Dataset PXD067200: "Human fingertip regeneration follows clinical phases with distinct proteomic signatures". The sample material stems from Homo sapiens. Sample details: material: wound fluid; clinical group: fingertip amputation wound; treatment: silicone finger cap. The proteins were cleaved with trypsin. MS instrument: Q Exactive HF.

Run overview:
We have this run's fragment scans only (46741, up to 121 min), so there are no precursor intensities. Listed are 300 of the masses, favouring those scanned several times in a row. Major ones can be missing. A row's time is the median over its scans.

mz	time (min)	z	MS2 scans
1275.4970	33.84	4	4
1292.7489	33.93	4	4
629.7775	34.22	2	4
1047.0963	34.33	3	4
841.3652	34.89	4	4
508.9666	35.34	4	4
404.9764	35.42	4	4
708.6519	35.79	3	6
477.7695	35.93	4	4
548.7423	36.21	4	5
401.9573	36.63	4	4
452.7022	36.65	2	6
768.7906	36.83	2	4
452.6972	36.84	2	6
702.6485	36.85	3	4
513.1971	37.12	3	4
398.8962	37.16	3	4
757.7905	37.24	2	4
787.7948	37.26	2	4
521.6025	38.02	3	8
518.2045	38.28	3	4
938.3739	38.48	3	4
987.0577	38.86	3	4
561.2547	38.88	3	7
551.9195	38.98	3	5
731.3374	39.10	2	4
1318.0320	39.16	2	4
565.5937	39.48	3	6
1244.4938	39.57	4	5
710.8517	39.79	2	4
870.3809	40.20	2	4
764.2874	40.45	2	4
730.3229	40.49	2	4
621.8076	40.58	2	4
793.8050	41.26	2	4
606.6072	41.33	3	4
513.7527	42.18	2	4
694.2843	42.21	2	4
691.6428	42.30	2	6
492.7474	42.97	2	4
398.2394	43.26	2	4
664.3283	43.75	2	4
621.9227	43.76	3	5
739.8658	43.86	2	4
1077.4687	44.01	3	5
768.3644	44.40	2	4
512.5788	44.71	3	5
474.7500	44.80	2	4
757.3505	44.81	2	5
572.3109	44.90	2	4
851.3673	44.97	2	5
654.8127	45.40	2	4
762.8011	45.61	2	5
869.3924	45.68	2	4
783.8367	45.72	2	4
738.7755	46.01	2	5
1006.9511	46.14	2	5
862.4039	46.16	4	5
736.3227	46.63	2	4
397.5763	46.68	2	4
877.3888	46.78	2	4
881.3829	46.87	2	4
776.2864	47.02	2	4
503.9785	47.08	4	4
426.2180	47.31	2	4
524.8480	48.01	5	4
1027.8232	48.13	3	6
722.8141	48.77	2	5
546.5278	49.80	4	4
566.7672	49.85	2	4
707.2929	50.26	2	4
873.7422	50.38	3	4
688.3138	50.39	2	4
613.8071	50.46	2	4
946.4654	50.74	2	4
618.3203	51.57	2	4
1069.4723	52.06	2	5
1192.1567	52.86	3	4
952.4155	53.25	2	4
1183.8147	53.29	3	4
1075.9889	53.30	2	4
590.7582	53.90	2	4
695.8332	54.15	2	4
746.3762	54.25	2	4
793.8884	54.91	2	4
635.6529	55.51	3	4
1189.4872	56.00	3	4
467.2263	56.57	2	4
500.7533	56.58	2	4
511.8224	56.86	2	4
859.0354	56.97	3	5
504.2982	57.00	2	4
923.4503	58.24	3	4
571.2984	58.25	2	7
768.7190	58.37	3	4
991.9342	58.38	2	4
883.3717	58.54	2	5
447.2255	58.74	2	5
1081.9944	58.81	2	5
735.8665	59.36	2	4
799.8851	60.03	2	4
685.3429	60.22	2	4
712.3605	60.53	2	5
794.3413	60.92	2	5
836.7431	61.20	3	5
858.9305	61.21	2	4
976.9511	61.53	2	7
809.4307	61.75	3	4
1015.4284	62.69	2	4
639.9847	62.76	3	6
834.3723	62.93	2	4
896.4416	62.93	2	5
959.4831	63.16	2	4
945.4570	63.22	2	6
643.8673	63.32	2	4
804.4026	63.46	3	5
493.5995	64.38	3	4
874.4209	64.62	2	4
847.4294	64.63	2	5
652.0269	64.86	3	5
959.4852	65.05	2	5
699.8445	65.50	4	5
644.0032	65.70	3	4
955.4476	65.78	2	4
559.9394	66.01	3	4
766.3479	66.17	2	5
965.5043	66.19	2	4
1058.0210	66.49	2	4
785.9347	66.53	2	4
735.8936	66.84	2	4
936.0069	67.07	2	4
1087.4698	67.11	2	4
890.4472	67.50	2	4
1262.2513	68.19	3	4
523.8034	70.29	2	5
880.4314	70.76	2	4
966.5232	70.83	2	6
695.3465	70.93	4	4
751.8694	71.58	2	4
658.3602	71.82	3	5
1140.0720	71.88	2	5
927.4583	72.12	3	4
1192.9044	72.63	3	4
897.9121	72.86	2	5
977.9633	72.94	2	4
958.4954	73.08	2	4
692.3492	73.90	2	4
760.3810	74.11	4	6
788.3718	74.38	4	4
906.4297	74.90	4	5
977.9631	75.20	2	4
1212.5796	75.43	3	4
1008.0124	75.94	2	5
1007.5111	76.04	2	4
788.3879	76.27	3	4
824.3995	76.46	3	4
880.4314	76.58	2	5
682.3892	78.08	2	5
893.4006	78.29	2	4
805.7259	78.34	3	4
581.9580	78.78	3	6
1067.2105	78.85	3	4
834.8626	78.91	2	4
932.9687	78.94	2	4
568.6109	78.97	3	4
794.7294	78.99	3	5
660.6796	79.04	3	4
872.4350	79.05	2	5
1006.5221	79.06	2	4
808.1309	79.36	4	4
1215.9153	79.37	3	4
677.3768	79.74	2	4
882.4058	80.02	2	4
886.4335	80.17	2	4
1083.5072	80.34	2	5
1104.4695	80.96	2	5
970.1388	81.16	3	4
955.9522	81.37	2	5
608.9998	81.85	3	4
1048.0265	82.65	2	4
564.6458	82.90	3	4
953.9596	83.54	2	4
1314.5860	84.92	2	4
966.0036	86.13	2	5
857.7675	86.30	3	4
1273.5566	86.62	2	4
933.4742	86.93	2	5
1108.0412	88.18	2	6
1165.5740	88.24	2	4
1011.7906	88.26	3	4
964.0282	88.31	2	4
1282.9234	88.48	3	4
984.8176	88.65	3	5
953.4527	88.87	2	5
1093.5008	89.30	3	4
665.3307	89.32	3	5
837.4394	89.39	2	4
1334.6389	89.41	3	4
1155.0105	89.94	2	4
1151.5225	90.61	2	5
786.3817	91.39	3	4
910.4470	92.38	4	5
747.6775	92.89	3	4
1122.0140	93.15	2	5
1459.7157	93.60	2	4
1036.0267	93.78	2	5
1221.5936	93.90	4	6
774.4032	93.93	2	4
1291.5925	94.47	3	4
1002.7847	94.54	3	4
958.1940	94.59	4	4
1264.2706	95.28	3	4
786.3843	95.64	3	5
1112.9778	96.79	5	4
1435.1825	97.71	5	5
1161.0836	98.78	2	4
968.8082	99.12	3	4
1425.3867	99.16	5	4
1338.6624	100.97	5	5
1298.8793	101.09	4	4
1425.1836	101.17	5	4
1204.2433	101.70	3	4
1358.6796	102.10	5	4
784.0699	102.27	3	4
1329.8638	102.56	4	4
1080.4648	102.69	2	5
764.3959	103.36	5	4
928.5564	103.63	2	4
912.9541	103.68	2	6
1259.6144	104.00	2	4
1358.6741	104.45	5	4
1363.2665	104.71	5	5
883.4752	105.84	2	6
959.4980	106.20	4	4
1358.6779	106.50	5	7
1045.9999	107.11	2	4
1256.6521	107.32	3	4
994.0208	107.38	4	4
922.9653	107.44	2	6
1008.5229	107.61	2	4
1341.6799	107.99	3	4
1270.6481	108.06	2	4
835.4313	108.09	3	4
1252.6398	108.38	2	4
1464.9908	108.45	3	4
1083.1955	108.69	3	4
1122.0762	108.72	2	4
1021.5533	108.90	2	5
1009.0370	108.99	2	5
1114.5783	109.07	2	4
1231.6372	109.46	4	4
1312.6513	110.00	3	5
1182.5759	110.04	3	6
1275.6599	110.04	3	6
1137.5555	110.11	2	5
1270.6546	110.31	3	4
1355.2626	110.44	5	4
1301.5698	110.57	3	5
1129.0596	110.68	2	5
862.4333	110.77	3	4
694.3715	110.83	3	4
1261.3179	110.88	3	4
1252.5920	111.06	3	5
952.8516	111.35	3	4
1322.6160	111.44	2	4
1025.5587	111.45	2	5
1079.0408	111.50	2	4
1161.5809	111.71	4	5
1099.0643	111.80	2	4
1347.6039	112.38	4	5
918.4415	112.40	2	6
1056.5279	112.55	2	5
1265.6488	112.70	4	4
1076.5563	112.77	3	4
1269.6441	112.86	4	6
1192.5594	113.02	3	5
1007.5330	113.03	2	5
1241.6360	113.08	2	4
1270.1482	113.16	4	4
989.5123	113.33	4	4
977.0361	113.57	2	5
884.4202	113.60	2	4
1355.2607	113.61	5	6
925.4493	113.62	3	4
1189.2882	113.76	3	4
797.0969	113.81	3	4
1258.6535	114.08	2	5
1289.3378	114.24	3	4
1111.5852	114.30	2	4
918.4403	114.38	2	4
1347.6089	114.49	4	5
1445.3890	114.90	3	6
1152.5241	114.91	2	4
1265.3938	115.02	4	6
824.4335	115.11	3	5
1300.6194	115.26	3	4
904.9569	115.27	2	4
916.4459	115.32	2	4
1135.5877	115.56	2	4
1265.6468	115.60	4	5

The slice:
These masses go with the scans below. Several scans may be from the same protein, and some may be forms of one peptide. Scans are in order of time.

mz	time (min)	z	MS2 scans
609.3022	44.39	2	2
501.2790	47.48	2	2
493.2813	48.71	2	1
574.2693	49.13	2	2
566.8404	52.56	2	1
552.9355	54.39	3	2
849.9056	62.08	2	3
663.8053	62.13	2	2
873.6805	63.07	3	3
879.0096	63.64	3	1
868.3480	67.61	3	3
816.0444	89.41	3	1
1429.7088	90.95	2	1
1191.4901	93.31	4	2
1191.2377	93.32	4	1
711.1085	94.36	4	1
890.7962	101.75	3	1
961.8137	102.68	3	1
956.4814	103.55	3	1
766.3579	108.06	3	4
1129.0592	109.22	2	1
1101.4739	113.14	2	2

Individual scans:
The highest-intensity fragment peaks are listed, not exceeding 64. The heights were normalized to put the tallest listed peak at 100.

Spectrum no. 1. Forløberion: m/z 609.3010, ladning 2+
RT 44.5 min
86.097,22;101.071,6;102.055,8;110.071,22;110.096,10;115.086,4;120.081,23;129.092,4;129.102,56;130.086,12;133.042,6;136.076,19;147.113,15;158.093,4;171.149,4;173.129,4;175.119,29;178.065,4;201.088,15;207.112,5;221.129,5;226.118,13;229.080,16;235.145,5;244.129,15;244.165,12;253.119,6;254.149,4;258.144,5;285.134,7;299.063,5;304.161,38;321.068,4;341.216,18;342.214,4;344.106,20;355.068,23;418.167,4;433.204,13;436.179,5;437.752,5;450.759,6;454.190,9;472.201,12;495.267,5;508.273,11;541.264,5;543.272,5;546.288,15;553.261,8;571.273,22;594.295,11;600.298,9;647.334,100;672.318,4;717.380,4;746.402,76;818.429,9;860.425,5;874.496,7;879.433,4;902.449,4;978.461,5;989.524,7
Top hit: (+26.02)-SDDKVTLEER (probable, 90%)
From: Complement C3 (C3, P01024)
Marked peaks: Imm-L/I at 86.097 | Imm-E at 102.055 | y(1)-NH3 at 158.093 | y(1) at 175.119 | a(2) at 201.088 | b(2) at 229.080 | internal-DK at 244.129 | y(2) at 304.161 | b(3) at 344.106 | y(3) at 433.204 | y(7)++ at 437.752 | b(4)-H2O at 454.190 | b(4) at 472.201 | y(8)++ at 495.267 | a(5) at 543.272 | y(4) at 546.288 | b(5)-H2O at 553.261 | b(5) at 571.273 | parent-H2O++ at 600.298 | y(5) at 647.334 | b(6) at 672.318 | y(6) at 746.402 | y(7) at 874.496 | y(8) at 989.524

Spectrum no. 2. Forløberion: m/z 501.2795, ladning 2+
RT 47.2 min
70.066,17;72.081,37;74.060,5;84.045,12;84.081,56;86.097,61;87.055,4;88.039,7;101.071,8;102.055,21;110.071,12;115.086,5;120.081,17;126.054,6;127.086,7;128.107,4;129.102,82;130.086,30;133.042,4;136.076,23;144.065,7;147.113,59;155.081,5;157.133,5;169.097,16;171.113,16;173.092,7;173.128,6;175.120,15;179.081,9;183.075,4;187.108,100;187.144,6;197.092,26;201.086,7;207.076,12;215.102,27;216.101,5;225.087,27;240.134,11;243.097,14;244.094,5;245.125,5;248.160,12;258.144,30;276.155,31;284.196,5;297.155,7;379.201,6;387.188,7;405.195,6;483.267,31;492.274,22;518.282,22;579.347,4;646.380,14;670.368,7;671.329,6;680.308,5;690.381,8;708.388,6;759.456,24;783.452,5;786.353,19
Top hit: (+42.01)-EALKLEEK (favoured, 75%)
From: Complement C3 (C3, P01024), if the peptide is right
Marked peaks: Imm-E-H2O at 84.045 | Imm-K-NH3 at 84.081 | Imm-L/I at 86.097 | Imm-E at 102.055 | y(1)-H2O at 129.102 | y(1)-NH3 at 130.086 | a(1) at 144.065 | y(1) at 147.113 | a(2) at 215.102 | b(2)-H2O at 225.087 | b(2) at 243.097 | y(2)-H2O at 258.144 | y(2) at 276.155 | y(3)-H2O at 387.188 | y(3) at 405.195 | parent-H2O++ at 492.274 | y(4) at 518.282 | b(5)-H2O at 579.347 | y(5) at 646.380 | b(6)-H2O at 708.388 | y(6) at 759.456

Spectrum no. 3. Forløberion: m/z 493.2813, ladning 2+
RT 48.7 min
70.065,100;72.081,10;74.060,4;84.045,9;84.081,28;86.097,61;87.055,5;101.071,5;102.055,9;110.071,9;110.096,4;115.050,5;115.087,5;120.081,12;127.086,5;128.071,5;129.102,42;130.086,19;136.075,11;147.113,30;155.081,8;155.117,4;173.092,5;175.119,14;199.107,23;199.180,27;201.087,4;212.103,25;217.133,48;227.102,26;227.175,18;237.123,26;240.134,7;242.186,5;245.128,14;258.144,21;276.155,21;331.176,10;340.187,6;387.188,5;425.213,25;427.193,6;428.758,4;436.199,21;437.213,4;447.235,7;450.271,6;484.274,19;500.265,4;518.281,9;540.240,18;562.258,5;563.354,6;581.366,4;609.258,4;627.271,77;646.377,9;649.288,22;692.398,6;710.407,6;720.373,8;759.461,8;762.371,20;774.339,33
Top hit: (+26.02)-EALKLEEK (favoured, 80%)
From: Complement C3 (C3, P01024), if the peptide is right
Marked peaks: Imm-E-H2O at 84.045 | Imm-K-NH3 at 84.081 | Imm-L/I at 86.097 | Imm-E at 102.055 | a(1) at 128.071 | y(1)-H2O at 129.102 | y(1)-NH3 at 130.086 | y(1) at 147.113 | a(2) at 199.107 | b(2) at 227.102 | y(2)-H2O at 258.144 | y(2) at 276.155 | b(3) at 340.187 | y(3)-H2O at 387.188 | b(4)-H2O at 450.271 | parent-H2O++ at 484.274 | y(4) at 518.281 | b(5)-H2O at 563.354 | b(5) at 581.366 | y(5) at 646.377 | b(6)-H2O at 692.398 | b(6) at 710.407 | y(6) at 759.461

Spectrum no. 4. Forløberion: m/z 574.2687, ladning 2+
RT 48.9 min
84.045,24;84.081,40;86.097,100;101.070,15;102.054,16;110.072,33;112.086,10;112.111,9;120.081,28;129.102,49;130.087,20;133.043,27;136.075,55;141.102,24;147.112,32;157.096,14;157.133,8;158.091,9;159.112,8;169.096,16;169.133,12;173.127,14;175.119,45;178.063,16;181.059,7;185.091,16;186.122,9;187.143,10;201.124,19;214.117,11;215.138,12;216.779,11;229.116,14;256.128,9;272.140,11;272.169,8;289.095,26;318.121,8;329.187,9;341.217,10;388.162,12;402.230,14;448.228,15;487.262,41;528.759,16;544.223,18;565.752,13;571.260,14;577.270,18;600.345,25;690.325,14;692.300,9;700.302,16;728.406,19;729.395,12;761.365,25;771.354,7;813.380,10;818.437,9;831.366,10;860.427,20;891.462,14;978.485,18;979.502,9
Top hit: (+26.02)-LC(+57.02)RDELC(+57.02)R (probable, 85%)
From: Complement C3 (C3, P01024)
Marked peaks: Imm-E-H2O at 84.045 | Imm-L/I at 86.097 | Imm-E at 102.054 | Imm-R-NH3 at 112.086 | a(1) at 112.111 | Imm-C(cam) at 133.043 | y(1)-NH3 at 158.091 | y(1) at 175.119 | a(2) at 272.140 | y(2)-NH3 at 318.121 | y(3) at 448.228 | parent-NH3++ at 565.752 | b(4) at 571.260 | y(4) at 577.270 | y(5) at 692.300 | b(5) at 700.302 | b(6) at 813.380 | y(6)-NH3 at 831.366

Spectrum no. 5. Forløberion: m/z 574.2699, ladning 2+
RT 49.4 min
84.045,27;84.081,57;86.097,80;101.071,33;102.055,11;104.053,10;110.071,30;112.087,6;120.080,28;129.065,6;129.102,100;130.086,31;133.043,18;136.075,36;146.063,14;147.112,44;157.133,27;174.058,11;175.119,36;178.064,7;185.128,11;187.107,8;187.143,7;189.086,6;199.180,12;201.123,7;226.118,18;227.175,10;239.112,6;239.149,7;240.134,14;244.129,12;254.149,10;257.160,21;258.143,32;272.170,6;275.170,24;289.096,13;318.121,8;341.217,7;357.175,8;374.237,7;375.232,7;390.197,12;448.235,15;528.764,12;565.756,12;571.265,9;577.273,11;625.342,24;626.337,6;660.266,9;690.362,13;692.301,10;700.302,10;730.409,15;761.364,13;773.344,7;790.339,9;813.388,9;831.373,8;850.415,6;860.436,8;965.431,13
The same precursor as scan 4. Recurring here: that scan's b(4), b(5), b(6), y(1), y(3), y(4) and y(5).
Top hit: (+26.02)-LC(+57.02)RDELC(+57.02)R (favoured, 70%)
From: Complement C3 (C3, P01024), if the peptide is right
Marked peaks: Imm-E-H2O at 84.045 | Imm-L/I at 86.097 | Imm-E at 102.055 | Imm-R-NH3 at 112.087 | Imm-C(cam) at 133.043 | y(1) at 175.119 | y(2)-NH3 at 318.121 | y(3) at 448.235 | parent-NH3++ at 565.756 | b(4) at 571.265 | y(4) at 577.273 | y(5) at 692.301 | b(5) at 700.302 | b(6) at 813.388 | y(6)-NH3 at 831.373

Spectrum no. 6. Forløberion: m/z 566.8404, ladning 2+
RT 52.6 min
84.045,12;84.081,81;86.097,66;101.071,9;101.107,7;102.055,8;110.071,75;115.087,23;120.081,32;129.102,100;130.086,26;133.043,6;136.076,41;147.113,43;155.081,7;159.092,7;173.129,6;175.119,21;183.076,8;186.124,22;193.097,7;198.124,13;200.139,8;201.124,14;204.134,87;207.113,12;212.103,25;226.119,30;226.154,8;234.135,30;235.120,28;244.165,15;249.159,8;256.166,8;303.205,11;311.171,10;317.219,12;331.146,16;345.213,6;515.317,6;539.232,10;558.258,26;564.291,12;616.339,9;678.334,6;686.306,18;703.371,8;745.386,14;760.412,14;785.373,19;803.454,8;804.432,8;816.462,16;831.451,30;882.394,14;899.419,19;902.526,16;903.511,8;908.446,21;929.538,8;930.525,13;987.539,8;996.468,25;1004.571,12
Top hit: KPNLSYIIGK (secure, 99%)
From: Complement C3 (C3, P01024)
Marked peaks: Imm-K-NH3 at 84.081 | Imm-L/I at 86.097 | a(1) at 101.107 | y(1)-H2O at 129.102 | y(1)-NH3 at 130.086 | Imm-Y at 136.076 | y(1) at 147.113 | y(2)-H2O at 186.124 | y(2) at 204.134 | b(2) at 226.154 | y(3) at 317.219 | b(6) at 703.371 | b(7) at 816.462 | b(8) at 929.538 | y(9)-NH3 at 987.539 | y(9) at 1004.571

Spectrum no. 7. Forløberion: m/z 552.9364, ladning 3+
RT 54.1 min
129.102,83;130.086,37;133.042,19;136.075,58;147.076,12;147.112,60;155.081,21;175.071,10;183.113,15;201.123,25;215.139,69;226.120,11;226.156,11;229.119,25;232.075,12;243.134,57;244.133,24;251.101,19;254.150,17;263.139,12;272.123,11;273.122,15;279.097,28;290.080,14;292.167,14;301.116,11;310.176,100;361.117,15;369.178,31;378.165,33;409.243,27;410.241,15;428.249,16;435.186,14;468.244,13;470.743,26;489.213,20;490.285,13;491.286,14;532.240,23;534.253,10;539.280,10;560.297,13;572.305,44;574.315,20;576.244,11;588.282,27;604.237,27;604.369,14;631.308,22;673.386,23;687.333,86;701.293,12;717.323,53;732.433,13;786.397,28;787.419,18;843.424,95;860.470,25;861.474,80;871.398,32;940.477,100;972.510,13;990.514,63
Top hit: LDKAC(+57.02)EPGVDYVYK (secure, 99%)
From: Complement C3 (C3, P01024)
Marked peaks: y(1)-H2O at 129.102 | y(1)-NH3 at 130.086 | Imm-C(cam) at 133.042 | Imm-Y at 136.075 | y(2)-NH3++ at 147.076 | y(1) at 147.112 | internal-PG at 155.081 | a(2) at 201.123 | b(2) at 229.119 | internal-AC(+57.02) at 232.075 | internal-DY-CO at 251.101 | internal-PGV at 254.150 | internal-YV at 263.139 | internal-GVD at 272.123 | internal-DY at 279.097 | internal-C(+57.02)E at 290.080 | y(2)-H2O at 292.167 | y(2) at 310.176 | internal-AC(+57.02)E at 361.117 | internal-PGVD at 369.178 | internal-VDY at 378.165 | y(3) at 409.243 | b(4)-H2O at 410.241 | b(4) at 428.249 | internal-GVDY at 435.186 | y(8)++ at 470.743 | internal-KAC(+57.02)E at 489.213 | internal-PGVDY at 532.240 | y(4) at 572.305 | b(5) at 588.282 | internal-PGVDYV at 631.308 | y(5) at 687.333 | b(6) at 717.323 | y(6) at 786.397 | y(7) at 843.424 | b(8) at 871.398 | y(8) at 940.477

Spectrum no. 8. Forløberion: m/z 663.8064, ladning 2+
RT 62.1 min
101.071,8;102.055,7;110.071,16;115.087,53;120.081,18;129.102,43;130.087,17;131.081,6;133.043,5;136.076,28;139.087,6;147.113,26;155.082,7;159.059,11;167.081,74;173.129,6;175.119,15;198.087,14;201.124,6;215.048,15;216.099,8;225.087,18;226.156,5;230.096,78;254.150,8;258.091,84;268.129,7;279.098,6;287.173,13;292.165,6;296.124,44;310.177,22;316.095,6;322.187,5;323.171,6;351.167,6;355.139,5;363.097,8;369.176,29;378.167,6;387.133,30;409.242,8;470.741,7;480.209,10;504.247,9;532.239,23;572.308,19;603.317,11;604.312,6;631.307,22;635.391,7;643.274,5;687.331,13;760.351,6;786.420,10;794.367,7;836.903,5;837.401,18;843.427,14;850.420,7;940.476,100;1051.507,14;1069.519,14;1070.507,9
Compared with scan 7, this peptide measures about 330.19 Da lighter. Recurring here: scan 7's y(1), y(2), y(3), y(4), y(5), y(7), y(8) and y(8)++. Shifted by that mass: scan 7's b(5) to 258.091 (b(2) here), b(6) to 387.133 (b(3) here).
Top hit: (+26.02)-AC(+57.02)EPGVDYVYK (probable, 85%)
From: Complement C3 (C3, P01024)
Marked peaks: Imm-E at 102.055 | y(1)-H2O at 129.102 | y(1)-NH3 at 130.087 | Imm-C(cam) at 133.043 | Imm-Y at 136.076 | y(1) at 147.113 | internal-PG at 155.082 | a(2) at 230.096 | internal-PGV at 254.150 | b(2) at 258.091 | internal-DY at 279.098 | y(2)-H2O at 292.165 | y(2) at 310.177 | internal-PGVD at 369.176 | internal-VDY at 378.167 | b(3) at 387.133 | y(3) at 409.242 | y(8)++ at 470.741 | internal-PGVDY at 532.239 | y(4) at 572.308 | internal-PGVDYV at 631.307 | y(5) at 687.331 | y(7) at 843.427 | y(8) at 940.476 | y(9)-H2O at 1051.507 | y(9) at 1069.519

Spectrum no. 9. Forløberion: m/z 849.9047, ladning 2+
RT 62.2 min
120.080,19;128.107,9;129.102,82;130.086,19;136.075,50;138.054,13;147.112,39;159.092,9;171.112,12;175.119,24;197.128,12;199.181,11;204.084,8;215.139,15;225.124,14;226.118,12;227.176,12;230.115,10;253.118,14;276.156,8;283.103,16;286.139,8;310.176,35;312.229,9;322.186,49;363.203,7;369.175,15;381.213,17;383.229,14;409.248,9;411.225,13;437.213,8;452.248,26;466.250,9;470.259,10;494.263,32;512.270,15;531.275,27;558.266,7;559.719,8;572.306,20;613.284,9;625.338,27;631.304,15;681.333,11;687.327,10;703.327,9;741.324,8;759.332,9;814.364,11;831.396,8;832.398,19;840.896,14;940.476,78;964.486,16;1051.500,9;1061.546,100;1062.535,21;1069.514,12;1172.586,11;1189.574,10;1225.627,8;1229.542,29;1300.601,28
Top hit: (+42.01)-LDKAC(+57.02)EPGVDYVYK (uncertain, 50%) / LDK(+42.01)AC(+57.02)EPGVDYVYK (outside chance, 35%)
Too few site-determining ions to place the modification firmly.
From: Complement C3 (C3, P01024)
Marked peaks, taking the likeliest candidate: a(1) at 128.107 | y(1)-H2O at 129.102 | y(1)-NH3 at 130.086 | Imm-Y at 136.075 | y(1) at 147.112 | b(2)-H2O at 253.118 | y(2) at 310.176 | internal-PGVD at 369.175 | b(3)-H2O at 381.213 | y(3) at 409.248 | b(4)-H2O at 452.248 | b(4) at 470.259 | y(4) at 572.306 | internal-PGVDYV at 631.304 | y(5) at 687.327 | b(6)-H2O at 741.324 | b(6) at 759.332 | parent-H2O++ at 840.896 | y(8) at 940.476 | y(9)-H2O at 1051.500 | y(9) at 1069.514 | y(10) at 1229.542 | y(11) at 1300.601

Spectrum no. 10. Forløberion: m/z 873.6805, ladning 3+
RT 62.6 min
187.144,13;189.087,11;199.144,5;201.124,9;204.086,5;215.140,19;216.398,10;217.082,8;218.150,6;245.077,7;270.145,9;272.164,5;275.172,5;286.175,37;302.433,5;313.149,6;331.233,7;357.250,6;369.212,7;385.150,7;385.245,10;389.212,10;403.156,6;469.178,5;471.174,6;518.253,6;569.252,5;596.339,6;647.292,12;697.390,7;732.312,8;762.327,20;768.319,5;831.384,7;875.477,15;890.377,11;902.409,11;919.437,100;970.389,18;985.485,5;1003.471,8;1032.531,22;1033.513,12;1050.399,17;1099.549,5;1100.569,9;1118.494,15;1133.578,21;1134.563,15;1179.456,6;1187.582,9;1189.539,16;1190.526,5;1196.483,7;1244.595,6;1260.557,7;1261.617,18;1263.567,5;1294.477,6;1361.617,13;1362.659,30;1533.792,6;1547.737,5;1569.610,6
Top hit: DTWVEHW(+15.99)PEEDEC(+57.02)QDEENQK (favoured, 70%)
From: Complement C3 (C3, P01024), if the peptide is right
Marked peaks: a(2) at 189.087 | b(2) at 217.082 | y(2) at 275.172 | b(3)-H2O at 385.150 | y(3) at 389.212 | b(3) at 403.156 | internal-EHW(+15.99) at 469.178 | y(4) at 518.253 | y(5) at 647.292 | y(6) at 762.327 | b(6) at 768.319 | y(7) at 890.377 | b(7) at 970.389 | y(8) at 1050.399 | y(9) at 1179.456 | b(9) at 1196.483 | y(10) at 1294.477 | b(12) at 1569.610

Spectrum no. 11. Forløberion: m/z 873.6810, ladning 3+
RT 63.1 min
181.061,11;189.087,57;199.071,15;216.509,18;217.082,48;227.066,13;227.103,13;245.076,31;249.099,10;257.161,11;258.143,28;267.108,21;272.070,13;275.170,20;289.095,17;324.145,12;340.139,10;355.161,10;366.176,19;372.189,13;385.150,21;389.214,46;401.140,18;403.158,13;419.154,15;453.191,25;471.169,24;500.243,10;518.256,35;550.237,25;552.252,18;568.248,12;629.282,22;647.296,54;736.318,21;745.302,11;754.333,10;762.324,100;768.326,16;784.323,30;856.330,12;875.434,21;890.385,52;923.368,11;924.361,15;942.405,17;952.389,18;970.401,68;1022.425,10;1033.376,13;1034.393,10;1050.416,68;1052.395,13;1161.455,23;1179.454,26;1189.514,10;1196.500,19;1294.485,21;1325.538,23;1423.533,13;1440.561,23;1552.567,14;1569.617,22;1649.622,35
Top hit: DTWVEHW(+15.99)PEEDEC(+57.02)QDEENQK (outside chance, 35%) / DTW(+15.99)VEHWPEEDEC(+57.02)QDEENQK (outside chance, 20%) / DTWVEH(+15.99)WPEEDEC(+57.02)QDEENQK (outside chance, 20%)
Too few site-determining ions to place the modification firmly.
From: Complement C3 (C3, P01024), if the peptide is right
Marked peaks, taking the likeliest candidate: a(2) at 189.087 | b(2)-H2O at 199.071 | b(2) at 217.082 | internal-ED-H2O at 227.066 | internal-PE at 227.103 | internal-ED at 245.076 | internal-EH-H2O at 249.099 | y(2)-H2O at 257.161 | y(2)-NH3 at 258.143 | internal-EH at 267.108 | y(2) at 275.170 | internal-C(+57.02)Q at 289.095 | internal-HW(+15.99) at 340.139 | internal-VEH at 366.176 | y(3)-NH3 at 372.189 | b(3)-H2O at 385.150 | y(3) at 389.214 | b(3) at 403.158 | internal-PEED at 471.169 | y(4)-H2O at 500.243 | y(4) at 518.256 | internal-WVEH at 552.252 | internal-VEHW(+15.99) at 568.248 | y(5)-H2O at 629.282 | y(5) at 647.296 | y(6)-NH3 at 745.302 | y(6) at 762.324 | b(6) at 768.326 | b(13)-H2O++ at 856.330 | y(7) at 890.385 | a(7) at 942.405 | b(7)-H2O at 952.389 | b(7) at 970.401 | y(8)-NH3 at 1033.376 | y(8) at 1050.416 | y(9)-H2O at 1161.455 | y(9) at 1179.454 | b(9) at 1196.500 | y(10) at 1294.485 | b(10) at 1325.538 | y(11) at 1423.533 | b(11) at 1440.561 | y(12) at 1552.567 | b(12) at 1569.617 | y(13) at 1649.622

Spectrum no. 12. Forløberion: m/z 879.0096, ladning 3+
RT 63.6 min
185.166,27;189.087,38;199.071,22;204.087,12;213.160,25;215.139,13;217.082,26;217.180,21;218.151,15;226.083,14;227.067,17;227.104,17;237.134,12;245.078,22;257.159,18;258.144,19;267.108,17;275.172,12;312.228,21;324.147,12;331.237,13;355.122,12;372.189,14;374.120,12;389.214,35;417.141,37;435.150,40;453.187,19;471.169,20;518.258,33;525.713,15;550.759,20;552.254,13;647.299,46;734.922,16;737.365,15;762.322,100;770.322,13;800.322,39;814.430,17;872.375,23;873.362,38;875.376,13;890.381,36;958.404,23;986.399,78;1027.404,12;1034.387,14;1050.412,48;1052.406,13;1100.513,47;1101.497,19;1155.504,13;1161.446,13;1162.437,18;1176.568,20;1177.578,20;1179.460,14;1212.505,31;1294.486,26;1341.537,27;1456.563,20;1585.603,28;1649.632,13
Top hit: DTW(+31.99)VEHWPEEDEC(+57.02)QDEENQK (probable, 90%)
From: Complement C3 (C3, P01024)
Marked peaks: a(2) at 189.087 | b(2)-H2O at 199.071 | b(2) at 217.082 | internal-ED-H2O at 227.067 | internal-PE at 227.104 | internal-ED at 245.078 | y(2)-H2O at 257.159 | y(2)-NH3 at 258.144 | internal-EH at 267.108 | y(2) at 275.172 | internal-HW at 324.147 | y(3)-NH3 at 372.189 | internal-EED at 374.120 | y(3) at 389.214 | b(3)-H2O at 417.141 | b(3) at 435.150 | internal-EHW at 453.187 | internal-PEED at 471.169 | y(4) at 518.258 | y(8)++ at 525.713 | internal-VEHW at 552.254 | y(5) at 647.299 | y(6) at 762.322 | b(6) at 800.322 | y(7)-H2O at 872.375 | y(7)-NH3 at 873.362 | y(7) at 890.381 | a(7) at 958.404 | b(7) at 986.399 | y(8) at 1050.412 | y(9)-H2O at 1161.446 | y(9)-NH3 at 1162.437 | y(9) at 1179.460 | b(9) at 1212.505 | y(10) at 1294.486 | b(10) at 1341.537 | b(11) at 1456.563 | b(12) at 1585.603 | y(13) at 1649.632

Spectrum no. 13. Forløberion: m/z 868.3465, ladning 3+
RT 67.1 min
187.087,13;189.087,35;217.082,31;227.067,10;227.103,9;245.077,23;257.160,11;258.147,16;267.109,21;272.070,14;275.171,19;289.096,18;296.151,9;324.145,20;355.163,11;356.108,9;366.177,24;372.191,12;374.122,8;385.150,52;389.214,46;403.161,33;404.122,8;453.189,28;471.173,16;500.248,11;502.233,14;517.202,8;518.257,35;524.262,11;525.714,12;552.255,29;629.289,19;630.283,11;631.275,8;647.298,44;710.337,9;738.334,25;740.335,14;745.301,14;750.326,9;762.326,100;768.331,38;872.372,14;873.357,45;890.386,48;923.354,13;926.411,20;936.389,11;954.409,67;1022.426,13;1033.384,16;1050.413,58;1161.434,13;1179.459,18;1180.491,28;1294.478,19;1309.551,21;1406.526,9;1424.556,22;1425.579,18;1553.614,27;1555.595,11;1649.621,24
Compared with scan 12, this peptide measures about 31.99 Da lighter. Recurring here: scan 12's y(5), y(6), y(7), y(8), y(8)++, y(9), y(10) and y(13). Shifted by that mass: that scan's b(3) to 403.161, b(6) to 768.331, b(7) to 954.409, b(10) to 1309.551, b(12) to 1553.614.
Top hit: DTWVEHWPEEDEC(+57.02)QDEENQK (secure, 99%)
From: Complement C3 (C3, P01024)
Marked peaks: a(2) at 189.087 | b(2) at 217.082 | internal-ED-H2O at 227.067 | internal-PE at 227.103 | internal-ED at 245.077 | y(2)-H2O at 257.160 | y(2)-NH3 at 258.147 | internal-EH at 267.109 | y(2) at 275.171 | internal-C(+57.02)Q at 289.096 | internal-HW-CO at 296.151 | internal-HW at 324.145 | internal-EED-H2O at 356.108 | internal-VEH at 366.177 | y(3)-NH3 at 372.191 | internal-EED at 374.122 | b(3)-H2O at 385.150 | y(3) at 389.214 | b(3) at 403.161 | internal-C(+57.02)QD at 404.122 | internal-EHW at 453.189 | internal-PEED at 471.173 | y(4)-H2O at 500.248 | b(4) at 502.233 | y(8)-NH3++ at 517.202 | y(4) at 518.257 | y(8)++ at 525.714 | internal-WVEH at 552.255 | y(5)-H2O at 629.289 | b(5) at 631.275 | y(5) at 647.298 | a(6) at 740.335 | y(6)-NH3 at 745.301 | b(6)-H2O at 750.326 | y(6) at 762.326 | b(6) at 768.331 | y(7)-H2O at 872.372 | y(7)-NH3 at 873.357 | y(7) at 890.386 | a(7) at 926.411 | b(7) at 954.409 | y(8)-NH3 at 1033.384 | y(8) at 1050.413 | y(9) at 1179.459 | y(10) at 1294.478 | b(10) at 1309.551 | b(12) at 1553.614 | y(13) at 1649.621

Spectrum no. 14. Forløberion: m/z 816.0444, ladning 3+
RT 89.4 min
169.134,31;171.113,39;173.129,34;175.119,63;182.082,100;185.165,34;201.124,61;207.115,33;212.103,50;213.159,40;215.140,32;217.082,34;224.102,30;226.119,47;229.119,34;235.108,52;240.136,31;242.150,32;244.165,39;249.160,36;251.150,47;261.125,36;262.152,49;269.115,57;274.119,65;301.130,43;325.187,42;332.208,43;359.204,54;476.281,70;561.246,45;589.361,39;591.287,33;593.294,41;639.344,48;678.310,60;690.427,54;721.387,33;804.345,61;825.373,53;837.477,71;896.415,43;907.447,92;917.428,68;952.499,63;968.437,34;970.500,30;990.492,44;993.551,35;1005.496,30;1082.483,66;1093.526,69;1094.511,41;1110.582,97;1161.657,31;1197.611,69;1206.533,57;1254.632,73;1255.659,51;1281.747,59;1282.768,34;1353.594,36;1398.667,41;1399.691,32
Top hit: HYLM(+15.99)WGLSSDFWGEKPNLSY (secure, 98%)
From: Complement C3 (C3, P01024)
Marked peaks: y(1) at 182.082 | y(2) at 269.115 | b(2) at 301.130 | internal-PNL at 325.187 | b(4) at 561.246 | y(5) at 593.294 | y(11)++ at 678.310 | y(6) at 721.387 | b(6) at 804.345 | y(8) at 907.447 | b(7) at 917.428 | y(9) at 1093.526 | b(10) at 1206.533 | b(11) at 1353.594

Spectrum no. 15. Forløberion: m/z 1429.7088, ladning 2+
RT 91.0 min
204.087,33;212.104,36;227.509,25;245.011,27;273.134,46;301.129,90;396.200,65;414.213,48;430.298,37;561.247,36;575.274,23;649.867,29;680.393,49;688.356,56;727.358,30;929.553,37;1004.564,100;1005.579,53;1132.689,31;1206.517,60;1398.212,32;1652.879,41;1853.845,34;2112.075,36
Top hit: HYLM(+15.99)WGLSSDFWGEKPNLSYIIGK with an M+1 precursor (probable, 85%)
From: Complement C3 (C3, P01024)
Marked peaks: internal-PN at 212.104 | a(2) at 273.134 | b(2) at 301.129 | b(3)-H2O at 396.200 | b(3) at 414.213 | y(4) at 430.298 | b(4) at 561.247 | y(6) at 680.393 | y(9) at 1004.564 | y(10) at 1132.689 | b(10) at 1206.517 | b(15) at 1853.845

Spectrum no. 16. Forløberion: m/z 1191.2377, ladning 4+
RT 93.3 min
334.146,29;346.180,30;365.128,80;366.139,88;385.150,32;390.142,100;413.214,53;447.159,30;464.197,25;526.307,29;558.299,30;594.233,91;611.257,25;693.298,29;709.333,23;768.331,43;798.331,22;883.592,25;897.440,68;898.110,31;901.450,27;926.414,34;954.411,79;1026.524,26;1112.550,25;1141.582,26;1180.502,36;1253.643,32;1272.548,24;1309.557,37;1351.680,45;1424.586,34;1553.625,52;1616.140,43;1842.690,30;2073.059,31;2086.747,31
Top hit: DTWVEHWPEEDEC(+57.02)QDEENQKQC(+57.02)QDLGAFTESM(+15.99)VVFGC(+57.02)PN with an M+2 precursor (favoured, 65%) / DTWVEHWPEEDEC(+57.02)Q(+0.98)DEENQKQC(+57.02)QDLGAFTESM(+15.99)VVFGC(+57.02)PN with an M+1 precursor (outside chance, 10%) / DTWVEHWPEEDEC(+57.02)QDEEN(+0.98)QKQC(+57.02)QDLGAFTESM(+15.99)VVFGC(+57.02)PN with an M+1 precursor (outside chance, 5%)
Either deamidation, or the instrument picked a heavier isotope.
From: Complement C3 (C3, P01024)
Marked peaks, taking the likeliest candidate: internal-SM(+15.99)V at 334.146 | internal-M(+15.99)VV at 346.180 | internal-FGC(+57.02) at 365.128 | b(3)-H2O at 385.150 | y(3) at 390.142 | y(4) at 447.159 | internal-VFGC(+57.02) at 464.197 | y(5) at 594.233 | y(6) at 693.298 | b(6) at 768.331 | a(7) at 926.414 | b(7) at 954.411 | b(9) at 1180.502 | b(10) at 1309.557 | b(11) at 1424.586 | b(12) at 1553.625

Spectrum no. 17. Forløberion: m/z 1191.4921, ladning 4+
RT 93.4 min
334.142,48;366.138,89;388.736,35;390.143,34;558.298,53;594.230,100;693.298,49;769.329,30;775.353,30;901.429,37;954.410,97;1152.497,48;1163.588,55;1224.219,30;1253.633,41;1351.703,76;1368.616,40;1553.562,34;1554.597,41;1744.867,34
Top hit: DTWVEHWPEEDEC(+57.02)QDEENQKQC(+57.02)QDLGAFTESM(+15.99)VVFGC(+57.02)PN with an M+3 precursor (uncertain, 50%)
From: Complement C3 (C3, P01024), if the peptide is right
Marked peaks: internal-SM(+15.99)V at 334.142 | y(3) at 390.143 | y(5) at 594.230 | y(6) at 693.298 | b(7) at 954.410 | y(20)++ at 1152.497

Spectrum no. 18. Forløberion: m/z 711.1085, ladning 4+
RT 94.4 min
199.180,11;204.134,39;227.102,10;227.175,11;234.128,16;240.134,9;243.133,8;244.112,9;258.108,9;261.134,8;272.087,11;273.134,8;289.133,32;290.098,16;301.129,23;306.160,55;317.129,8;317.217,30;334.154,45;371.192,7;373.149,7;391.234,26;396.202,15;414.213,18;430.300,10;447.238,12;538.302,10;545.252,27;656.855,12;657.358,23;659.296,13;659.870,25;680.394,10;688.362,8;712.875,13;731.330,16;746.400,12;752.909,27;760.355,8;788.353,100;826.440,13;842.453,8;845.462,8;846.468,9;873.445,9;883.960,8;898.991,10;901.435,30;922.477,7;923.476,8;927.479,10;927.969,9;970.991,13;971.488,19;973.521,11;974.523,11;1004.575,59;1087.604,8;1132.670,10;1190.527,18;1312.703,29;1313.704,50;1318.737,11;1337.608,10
Against scan 6, the neutral mass is about 1708.74 Da heavier. The peaks in common include that scan's y(2), y(3) and y(9).
Top hit: HYLMWGLSSDFWGEKPNLSYIIGK (secure, 99%)
From: Complement C3 (C3, P01024)
Marked peaks: internal-II-CO at 199.180 | y(2) at 204.134 | internal-II at 227.175 | internal-SSD-H2O at 272.087 | internal-SSD at 290.098 | b(2) at 301.129 | y(3) at 317.217 | internal-WGE at 373.149 | b(3)-H2O at 396.202 | b(3) at 414.213 | y(4) at 430.300 | b(4) at 545.252 | y(12)++ at 659.870 | y(6) at 680.394 | internal-PNLSYI at 688.362 | b(5) at 731.330 | y(13)++ at 752.909 | a(6) at 760.355 | b(6) at 788.353 | y(14)++ at 826.440 | a(7) at 873.445 | y(15)++ at 883.960 | b(7) at 901.435 | y(16)++ at 927.479 | y(17)++ at 970.991 | y(17)++ isotope at 971.488 | y(9) at 1004.575 | y(10) at 1132.670 | b(10) at 1190.527 | y(12) at 1318.737 | b(11) at 1337.608
Apparently also in the isolation window: WFLLEQPEIQVAHFPFK (3+, m/z 710.38): b(2) at 334.154 | y(3) at 391.234 | b(3) at 447.238 | y(4) at 538.302 | y(6) at 746.400 | y(7) at 845.462 | y(8) at 973.521 | y(11) at 1312.703

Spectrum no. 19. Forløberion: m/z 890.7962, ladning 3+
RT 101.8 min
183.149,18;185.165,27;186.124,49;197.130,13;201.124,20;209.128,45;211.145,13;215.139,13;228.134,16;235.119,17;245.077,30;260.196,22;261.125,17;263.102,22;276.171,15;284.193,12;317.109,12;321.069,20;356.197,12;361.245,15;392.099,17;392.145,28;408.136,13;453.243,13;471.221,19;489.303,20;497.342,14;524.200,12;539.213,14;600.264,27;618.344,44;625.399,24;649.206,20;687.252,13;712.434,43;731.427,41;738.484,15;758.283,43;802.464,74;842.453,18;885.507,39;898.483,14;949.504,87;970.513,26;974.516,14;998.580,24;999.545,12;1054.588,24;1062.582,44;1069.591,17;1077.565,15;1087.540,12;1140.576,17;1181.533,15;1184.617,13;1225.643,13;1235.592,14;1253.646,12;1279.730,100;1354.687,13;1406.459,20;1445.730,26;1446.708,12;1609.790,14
Top hit: LVK(+57.02)VQLSNDFDEYIM(+15.99)AIEQTIK (favoured, 65%)
From: Complement C3 (C3, P01024), if the peptide is right
Marked peaks: a(2) at 185.165 | y(2) at 260.196 | internal-SND at 317.109 | y(3) at 361.245 | internal-FDE at 392.145 | internal-DEY at 408.136 | y(4) at 489.303 | b(4) at 497.342 | y(5) at 618.344 | b(5) at 625.399 | y(6) at 731.427 | b(6) at 738.484 | y(7) at 802.464 | y(8)-CH4SO at 885.507 | y(8) at 949.504 | y(9)-CH4SO at 998.580 | b(9) at 1054.588 | y(9) at 1062.582 | b(10)-NH3 at 1184.617 | y(10) at 1225.643 | y(11) at 1354.687 | b(12) at 1445.730

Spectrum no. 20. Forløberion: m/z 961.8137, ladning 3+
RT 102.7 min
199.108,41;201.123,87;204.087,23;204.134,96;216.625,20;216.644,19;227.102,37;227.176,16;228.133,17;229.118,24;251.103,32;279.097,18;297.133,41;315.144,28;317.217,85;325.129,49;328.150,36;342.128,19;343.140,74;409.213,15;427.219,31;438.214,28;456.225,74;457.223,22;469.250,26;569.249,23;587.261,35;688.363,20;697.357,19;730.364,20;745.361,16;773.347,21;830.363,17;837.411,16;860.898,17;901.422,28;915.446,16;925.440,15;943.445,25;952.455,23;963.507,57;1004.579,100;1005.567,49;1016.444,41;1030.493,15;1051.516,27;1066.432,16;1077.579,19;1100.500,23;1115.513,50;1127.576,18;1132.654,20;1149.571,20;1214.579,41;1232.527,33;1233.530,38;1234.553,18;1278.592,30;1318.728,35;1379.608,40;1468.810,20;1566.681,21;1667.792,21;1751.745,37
Against scan 18, the neutral mass is about 42.01 Da heavier. Recurring here: that scan's y(2), y(3), y(9), y(10) and y(12). Moved by the same mass: scan 18's b(2) to 343.140, b(3) to 456.225, b(4) to 587.261, b(5) to 773.347, b(6) to 830.363.
Top hit: (+42.01)-HYLMWGLSSDFWGEKPNLSYIIGK (favoured, 75%)
From: Complement C3 (C3, P01024), if the peptide is right
Marked peaks: internal-LS at 201.123 | y(2) at 204.134 | internal-II at 227.176 | internal-NL at 228.133 | internal-SY at 251.103 | a(2) at 315.144 | y(3) at 317.217 | b(2)-H2O at 325.129 | b(2) at 343.140 | b(3)-H2O at 438.214 | b(3) at 456.225 | b(4)-H2O at 569.249 | b(4) at 587.261 | internal-PNLSYI at 688.363 | b(5) at 773.347 | b(6) at 830.363 | a(7) at 915.446 | b(7)-H2O at 925.440 | b(7) at 943.445 | y(9) at 1004.579 | b(8) at 1030.493 | y(10) at 1132.654 | b(10) at 1232.527 | b(10) isotope at 1233.530 | y(12) at 1318.728 | b(11) at 1379.608 | b(14) at 1751.745

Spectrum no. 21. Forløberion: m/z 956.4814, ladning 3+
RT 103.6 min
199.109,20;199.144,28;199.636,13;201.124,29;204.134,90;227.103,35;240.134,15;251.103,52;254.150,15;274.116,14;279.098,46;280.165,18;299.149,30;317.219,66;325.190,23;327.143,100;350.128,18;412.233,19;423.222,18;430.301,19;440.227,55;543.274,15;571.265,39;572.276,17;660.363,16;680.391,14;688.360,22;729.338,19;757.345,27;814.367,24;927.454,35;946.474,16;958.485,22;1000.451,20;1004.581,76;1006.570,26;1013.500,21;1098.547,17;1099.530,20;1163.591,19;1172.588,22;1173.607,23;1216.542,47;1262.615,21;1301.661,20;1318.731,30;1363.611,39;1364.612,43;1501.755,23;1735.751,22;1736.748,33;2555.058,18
Against scan 18, the neutral mass is about 26.02 Da heavier. The peaks in common include scan 18's y(2), y(3), y(4), y(6), y(9) and y(12). Moved by the same mass: that scan's b(2) to 327.143, b(3) to 440.227, b(4) to 571.265, b(5) to 757.345, b(6) to 814.367.
Top hit: (+26.02)-HYLMWGLSSDFWGEKPNLSYIIGK (favoured, 75%)
From: Complement C3 (C3, P01024), if the peptide is right
Marked peaks: internal-LS at 201.124 | y(2) at 204.134 | internal-SY at 251.103 | a(2) at 299.149 | y(3) at 317.219 | b(2) at 327.143 | a(3) at 412.233 | y(4) at 430.301 | b(3) at 440.227 | a(4) at 543.274 | b(4) at 571.265 | y(6) at 680.391 | internal-PNLSYI at 688.360 | b(5) at 757.345 | b(6) at 814.367 | b(7) at 927.454 | y(9) at 1004.581 | b(10) at 1216.542 | y(12) at 1318.731 | b(11) at 1363.611 | b(11) isotope at 1364.612 | b(14) at 1735.751 | b(14) isotope at 1736.748

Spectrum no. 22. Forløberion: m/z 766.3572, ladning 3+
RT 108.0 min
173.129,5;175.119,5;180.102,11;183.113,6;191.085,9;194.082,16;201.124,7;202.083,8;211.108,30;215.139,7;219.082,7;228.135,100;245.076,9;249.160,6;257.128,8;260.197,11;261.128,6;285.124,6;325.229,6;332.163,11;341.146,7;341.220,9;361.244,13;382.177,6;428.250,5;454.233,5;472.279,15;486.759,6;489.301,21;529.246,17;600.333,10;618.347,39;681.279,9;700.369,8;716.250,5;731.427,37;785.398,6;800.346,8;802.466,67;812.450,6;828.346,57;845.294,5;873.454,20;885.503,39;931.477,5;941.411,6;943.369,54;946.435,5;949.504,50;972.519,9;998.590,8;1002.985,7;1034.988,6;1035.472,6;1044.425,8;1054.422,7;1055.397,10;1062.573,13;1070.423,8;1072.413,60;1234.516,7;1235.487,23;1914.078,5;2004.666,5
Top hit: VQLSNDFDEYIM(+15.99)AIEQTIK plus an aluminium ion in place of three protons (+23.958 Da), site not determined (probable, 90%)
From: Complement C3 (C3, P01024)
Marked peaks: internal-LS-CO at 173.129 | internal-LS-H2O at 183.113 | internal-LS at 201.124 | internal-SN at 202.083 | b(2)-NH3 at 211.108 | internal-TI at 215.139 | b(2) at 228.135 | internal-DE at 245.076 | y(2) at 260.197 | internal-IM(+15.99) at 261.128 | internal-IM(+15.99)A at 332.163 | b(3) at 341.220 | y(3) at 361.244 | b(4) at 428.250 | y(4)-NH3 at 472.279 | y(4) at 489.301 | y(5)-H2O at 600.333 | y(5) at 618.347 | b(6) at 681.279 | y(6) at 731.427 | a(7) at 800.346 | y(7) at 802.466 | b(7) at 828.346 | y(8)-CH4SO at 885.503 | y(8)-H2O at 931.477 | b(8) at 943.369 | y(8) at 949.504 | y(9)-CH4SO at 998.590 | y(17)++ at 1035.472 | a(9) at 1044.425 | b(9)-NH3 at 1055.397 | y(9) at 1062.573 | b(9) at 1072.413 | b(10) at 1235.487

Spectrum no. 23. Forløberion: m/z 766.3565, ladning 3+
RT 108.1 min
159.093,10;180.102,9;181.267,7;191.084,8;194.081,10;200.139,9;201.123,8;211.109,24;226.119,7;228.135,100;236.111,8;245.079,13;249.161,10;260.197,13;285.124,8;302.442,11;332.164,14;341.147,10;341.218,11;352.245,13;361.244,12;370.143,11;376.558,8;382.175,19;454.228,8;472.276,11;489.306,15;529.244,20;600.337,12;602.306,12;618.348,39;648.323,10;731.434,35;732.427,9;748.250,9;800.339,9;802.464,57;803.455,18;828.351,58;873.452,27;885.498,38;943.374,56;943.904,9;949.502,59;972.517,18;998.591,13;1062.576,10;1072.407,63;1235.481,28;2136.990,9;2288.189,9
Same precursor as scan 22 and at about the same time. Shared peaks include that scan's y(2), y(3), y(4), y(5), y(6), y(7), y(8) and y(9).
Top hit: VQLSNDFDEYIM(+15.99)AIEQTIK with an aluminium ion in place of three protons (+23.958 Da); the site is not settled (probable, 90%)
From: Complement C3 (C3, P01024)
Marked peaks: a(2) at 200.139 | internal-LS at 201.123 | b(2)-NH3 at 211.109 | b(2) at 228.135 | internal-DE at 245.079 | y(2) at 260.197 | internal-IM(+15.99)A at 332.164 | b(3) at 341.218 | y(3) at 361.244 | y(4)-NH3 at 472.276 | y(4) at 489.306 | y(5)-H2O at 600.337 | y(5) at 618.348 | y(6) at 731.434 | y(7) at 802.464 | b(7) at 828.351 | y(8)-CH4SO at 885.498 | b(8) at 943.374 | y(8) at 949.502 | y(9)-CH4SO at 998.591 | y(9) at 1062.576 | b(9) at 1072.407 | b(10) at 1235.481

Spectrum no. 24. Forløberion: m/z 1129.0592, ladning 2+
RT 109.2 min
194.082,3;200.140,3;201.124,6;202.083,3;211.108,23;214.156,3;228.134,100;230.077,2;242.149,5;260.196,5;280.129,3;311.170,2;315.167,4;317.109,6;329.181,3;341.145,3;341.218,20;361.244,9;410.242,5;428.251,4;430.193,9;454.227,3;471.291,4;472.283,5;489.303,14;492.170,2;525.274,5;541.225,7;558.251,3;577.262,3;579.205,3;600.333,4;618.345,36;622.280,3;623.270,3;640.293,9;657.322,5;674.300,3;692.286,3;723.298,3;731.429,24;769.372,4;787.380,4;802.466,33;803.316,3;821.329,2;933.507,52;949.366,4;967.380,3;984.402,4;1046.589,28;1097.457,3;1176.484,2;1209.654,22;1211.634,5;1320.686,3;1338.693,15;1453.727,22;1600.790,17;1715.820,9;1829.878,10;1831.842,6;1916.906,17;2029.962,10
Relative to scan 23, the neutral mass is about 39.94 Da lighter. Shared peaks include scan 23's b(2), b(3), y(2), y(3), y(4), y(5), y(6) and y(7).
Top hit: VQLSNDFDEYIMAIEQTIK (secure, 99%)
From: Complement C3 (C3, P01024)
Marked peaks: a(2) at 200.140 | internal-LS at 201.124 | internal-SN at 202.083 | b(2)-NH3 at 211.108 | internal-QL-CO at 214.156 | b(2) at 228.134 | internal-ND at 230.077 | internal-QL at 242.149 | y(2) at 260.196 | internal-QLS-H2O at 311.170 | internal-LSN at 315.167 | internal-SND at 317.109 | internal-QLS at 329.181 | b(3) at 341.218 | y(3) at 361.244 | b(4)-H2O at 410.242 | b(4) at 428.251 | internal-LSND at 430.193 | y(4)-H2O at 471.291 | y(4) at 489.303 | internal-NDFD at 492.170 | y(5)-H2O at 600.333 | y(5) at 618.345 | b(6)-NH3 at 640.293 | b(6) at 657.322 | y(6) at 731.429 | y(7) at 802.466 | y(8) at 933.507 | y(9) at 1046.589 | y(10) at 1209.654 | y(11)-H2O at 1320.686 | y(11) at 1338.693 | y(12) at 1453.727 | y(13) at 1600.790 | y(14) at 1715.820 | y(16) at 1916.906 | y(17) at 2029.962

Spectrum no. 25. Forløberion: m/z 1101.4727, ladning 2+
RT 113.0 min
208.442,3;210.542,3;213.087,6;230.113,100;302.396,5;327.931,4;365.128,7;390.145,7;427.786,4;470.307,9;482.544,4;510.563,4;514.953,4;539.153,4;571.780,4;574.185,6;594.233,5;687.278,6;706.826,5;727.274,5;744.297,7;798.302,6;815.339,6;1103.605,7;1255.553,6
Top hit: (+42.01)-QC(+57.02)QDLGAFTESMVVFGC(+57.02)PN (uncertain, 40%)
From: Complement C3 (C3, P01024), if the peptide is right
Marked peaks: y(2)-NH3 at 213.087 | y(2) at 230.113 | internal-FGC(+57.02) at 365.128 | y(3) at 390.145 | b(4) at 574.185 | y(5) at 594.233 | b(5) at 687.278 | b(6)-NH3 at 727.274 | b(6) at 744.297 | b(7)-NH3 at 798.302 | b(7) at 815.339

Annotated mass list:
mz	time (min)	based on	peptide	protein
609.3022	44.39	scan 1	(+26.02)-SDDKVTLEER	C3
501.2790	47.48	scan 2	(+42.01)-EALKLEEK (uncertain)	C3, if the peptide is right
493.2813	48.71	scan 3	(+26.02)-EALKLEEK (uncertain)	C3, if the peptide is right
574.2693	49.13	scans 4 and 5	(+26.02)-LC(+57.02)RDELC(+57.02)R	C3
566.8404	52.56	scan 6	KPNLSYIIGK	C3
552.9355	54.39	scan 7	LDKAC(+57.02)EPGVDYVYK	C3
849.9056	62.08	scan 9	(+42.01)-LDKAC(+57.02)EPGVDYVYK (site uncertain)	C3
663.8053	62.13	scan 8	(+26.02)-AC(+57.02)EPGVDYVYK	C3
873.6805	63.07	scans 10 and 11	DTWVEHW(+15.99)PEEDEC(+57.02)QDEENQK (uncertain)	C3, if the peptide is right
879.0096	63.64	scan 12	DTW(+31.99)VEHWPEEDEC(+57.02)QDEENQK	C3
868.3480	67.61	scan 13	DTWVEHWPEEDEC(+57.02)QDEENQK	C3
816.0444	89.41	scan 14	HYLM(+15.99)WGLSSDFWGEKPNLSY	C3
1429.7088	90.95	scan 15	HYLM(+15.99)WGLSSDFWGEKPNLSYIIGK with an M+1 precursor	C3
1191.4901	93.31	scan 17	DTWVEHWPEEDEC(+57.02)QDEENQKQC(+57.02)QDLGAFTESM(+15.99)VVFGC(+57.02)PN with an M+3 precursor (uncertain)	C3, if the peptide is right
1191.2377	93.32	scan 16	DTWVEHWPEEDEC(+57.02)QDEENQKQC(+57.02)QDLGAFTESM(+15.99)VVFGC(+57.02)PN with an M+2 precursor (uncertain)	C3
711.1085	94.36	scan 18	HYLMWGLSSDFWGEKPNLSYIIGK	C3
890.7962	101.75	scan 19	LVK(+57.02)VQLSNDFDEYIM(+15.99)AIEQTIK (uncertain)	C3, if the peptide is right
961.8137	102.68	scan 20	(+42.01)-HYLMWGLSSDFWGEKPNLSYIIGK (uncertain)	C3, if the peptide is right
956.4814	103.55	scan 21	(+26.02)-HYLMWGLSSDFWGEKPNLSYIIGK (uncertain)	C3, if the peptide is right
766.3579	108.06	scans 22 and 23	VQLSNDFDEYIM(+15.99)AIEQTIK and an aluminium ion in place of three protons (+23.958 Da), position not fixed by the fragments	C3
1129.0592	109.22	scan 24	VQLSNDFDEYIMAIEQTIK	C3
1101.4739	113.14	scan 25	(+42.01)-QC(+57.02)QDLGAFTESMVVFGC(+57.02)PN (only a guess)	C3, if the peptide is right

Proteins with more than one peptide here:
- Scans 1, 4, 6, 7, 8, 9, 12, 13, 14, 15, 16, 18, 22, 23 and 24: 10 peptides of Complement C3 (C3, P01024). These scans cover residues 1505-1512, 1523-1546, 1552-1570 and 1601-1663 of its 1663 residues. Scans 2, 3, 5, 10, 11, 17, 19, 20, 21 and 25 may belong here too.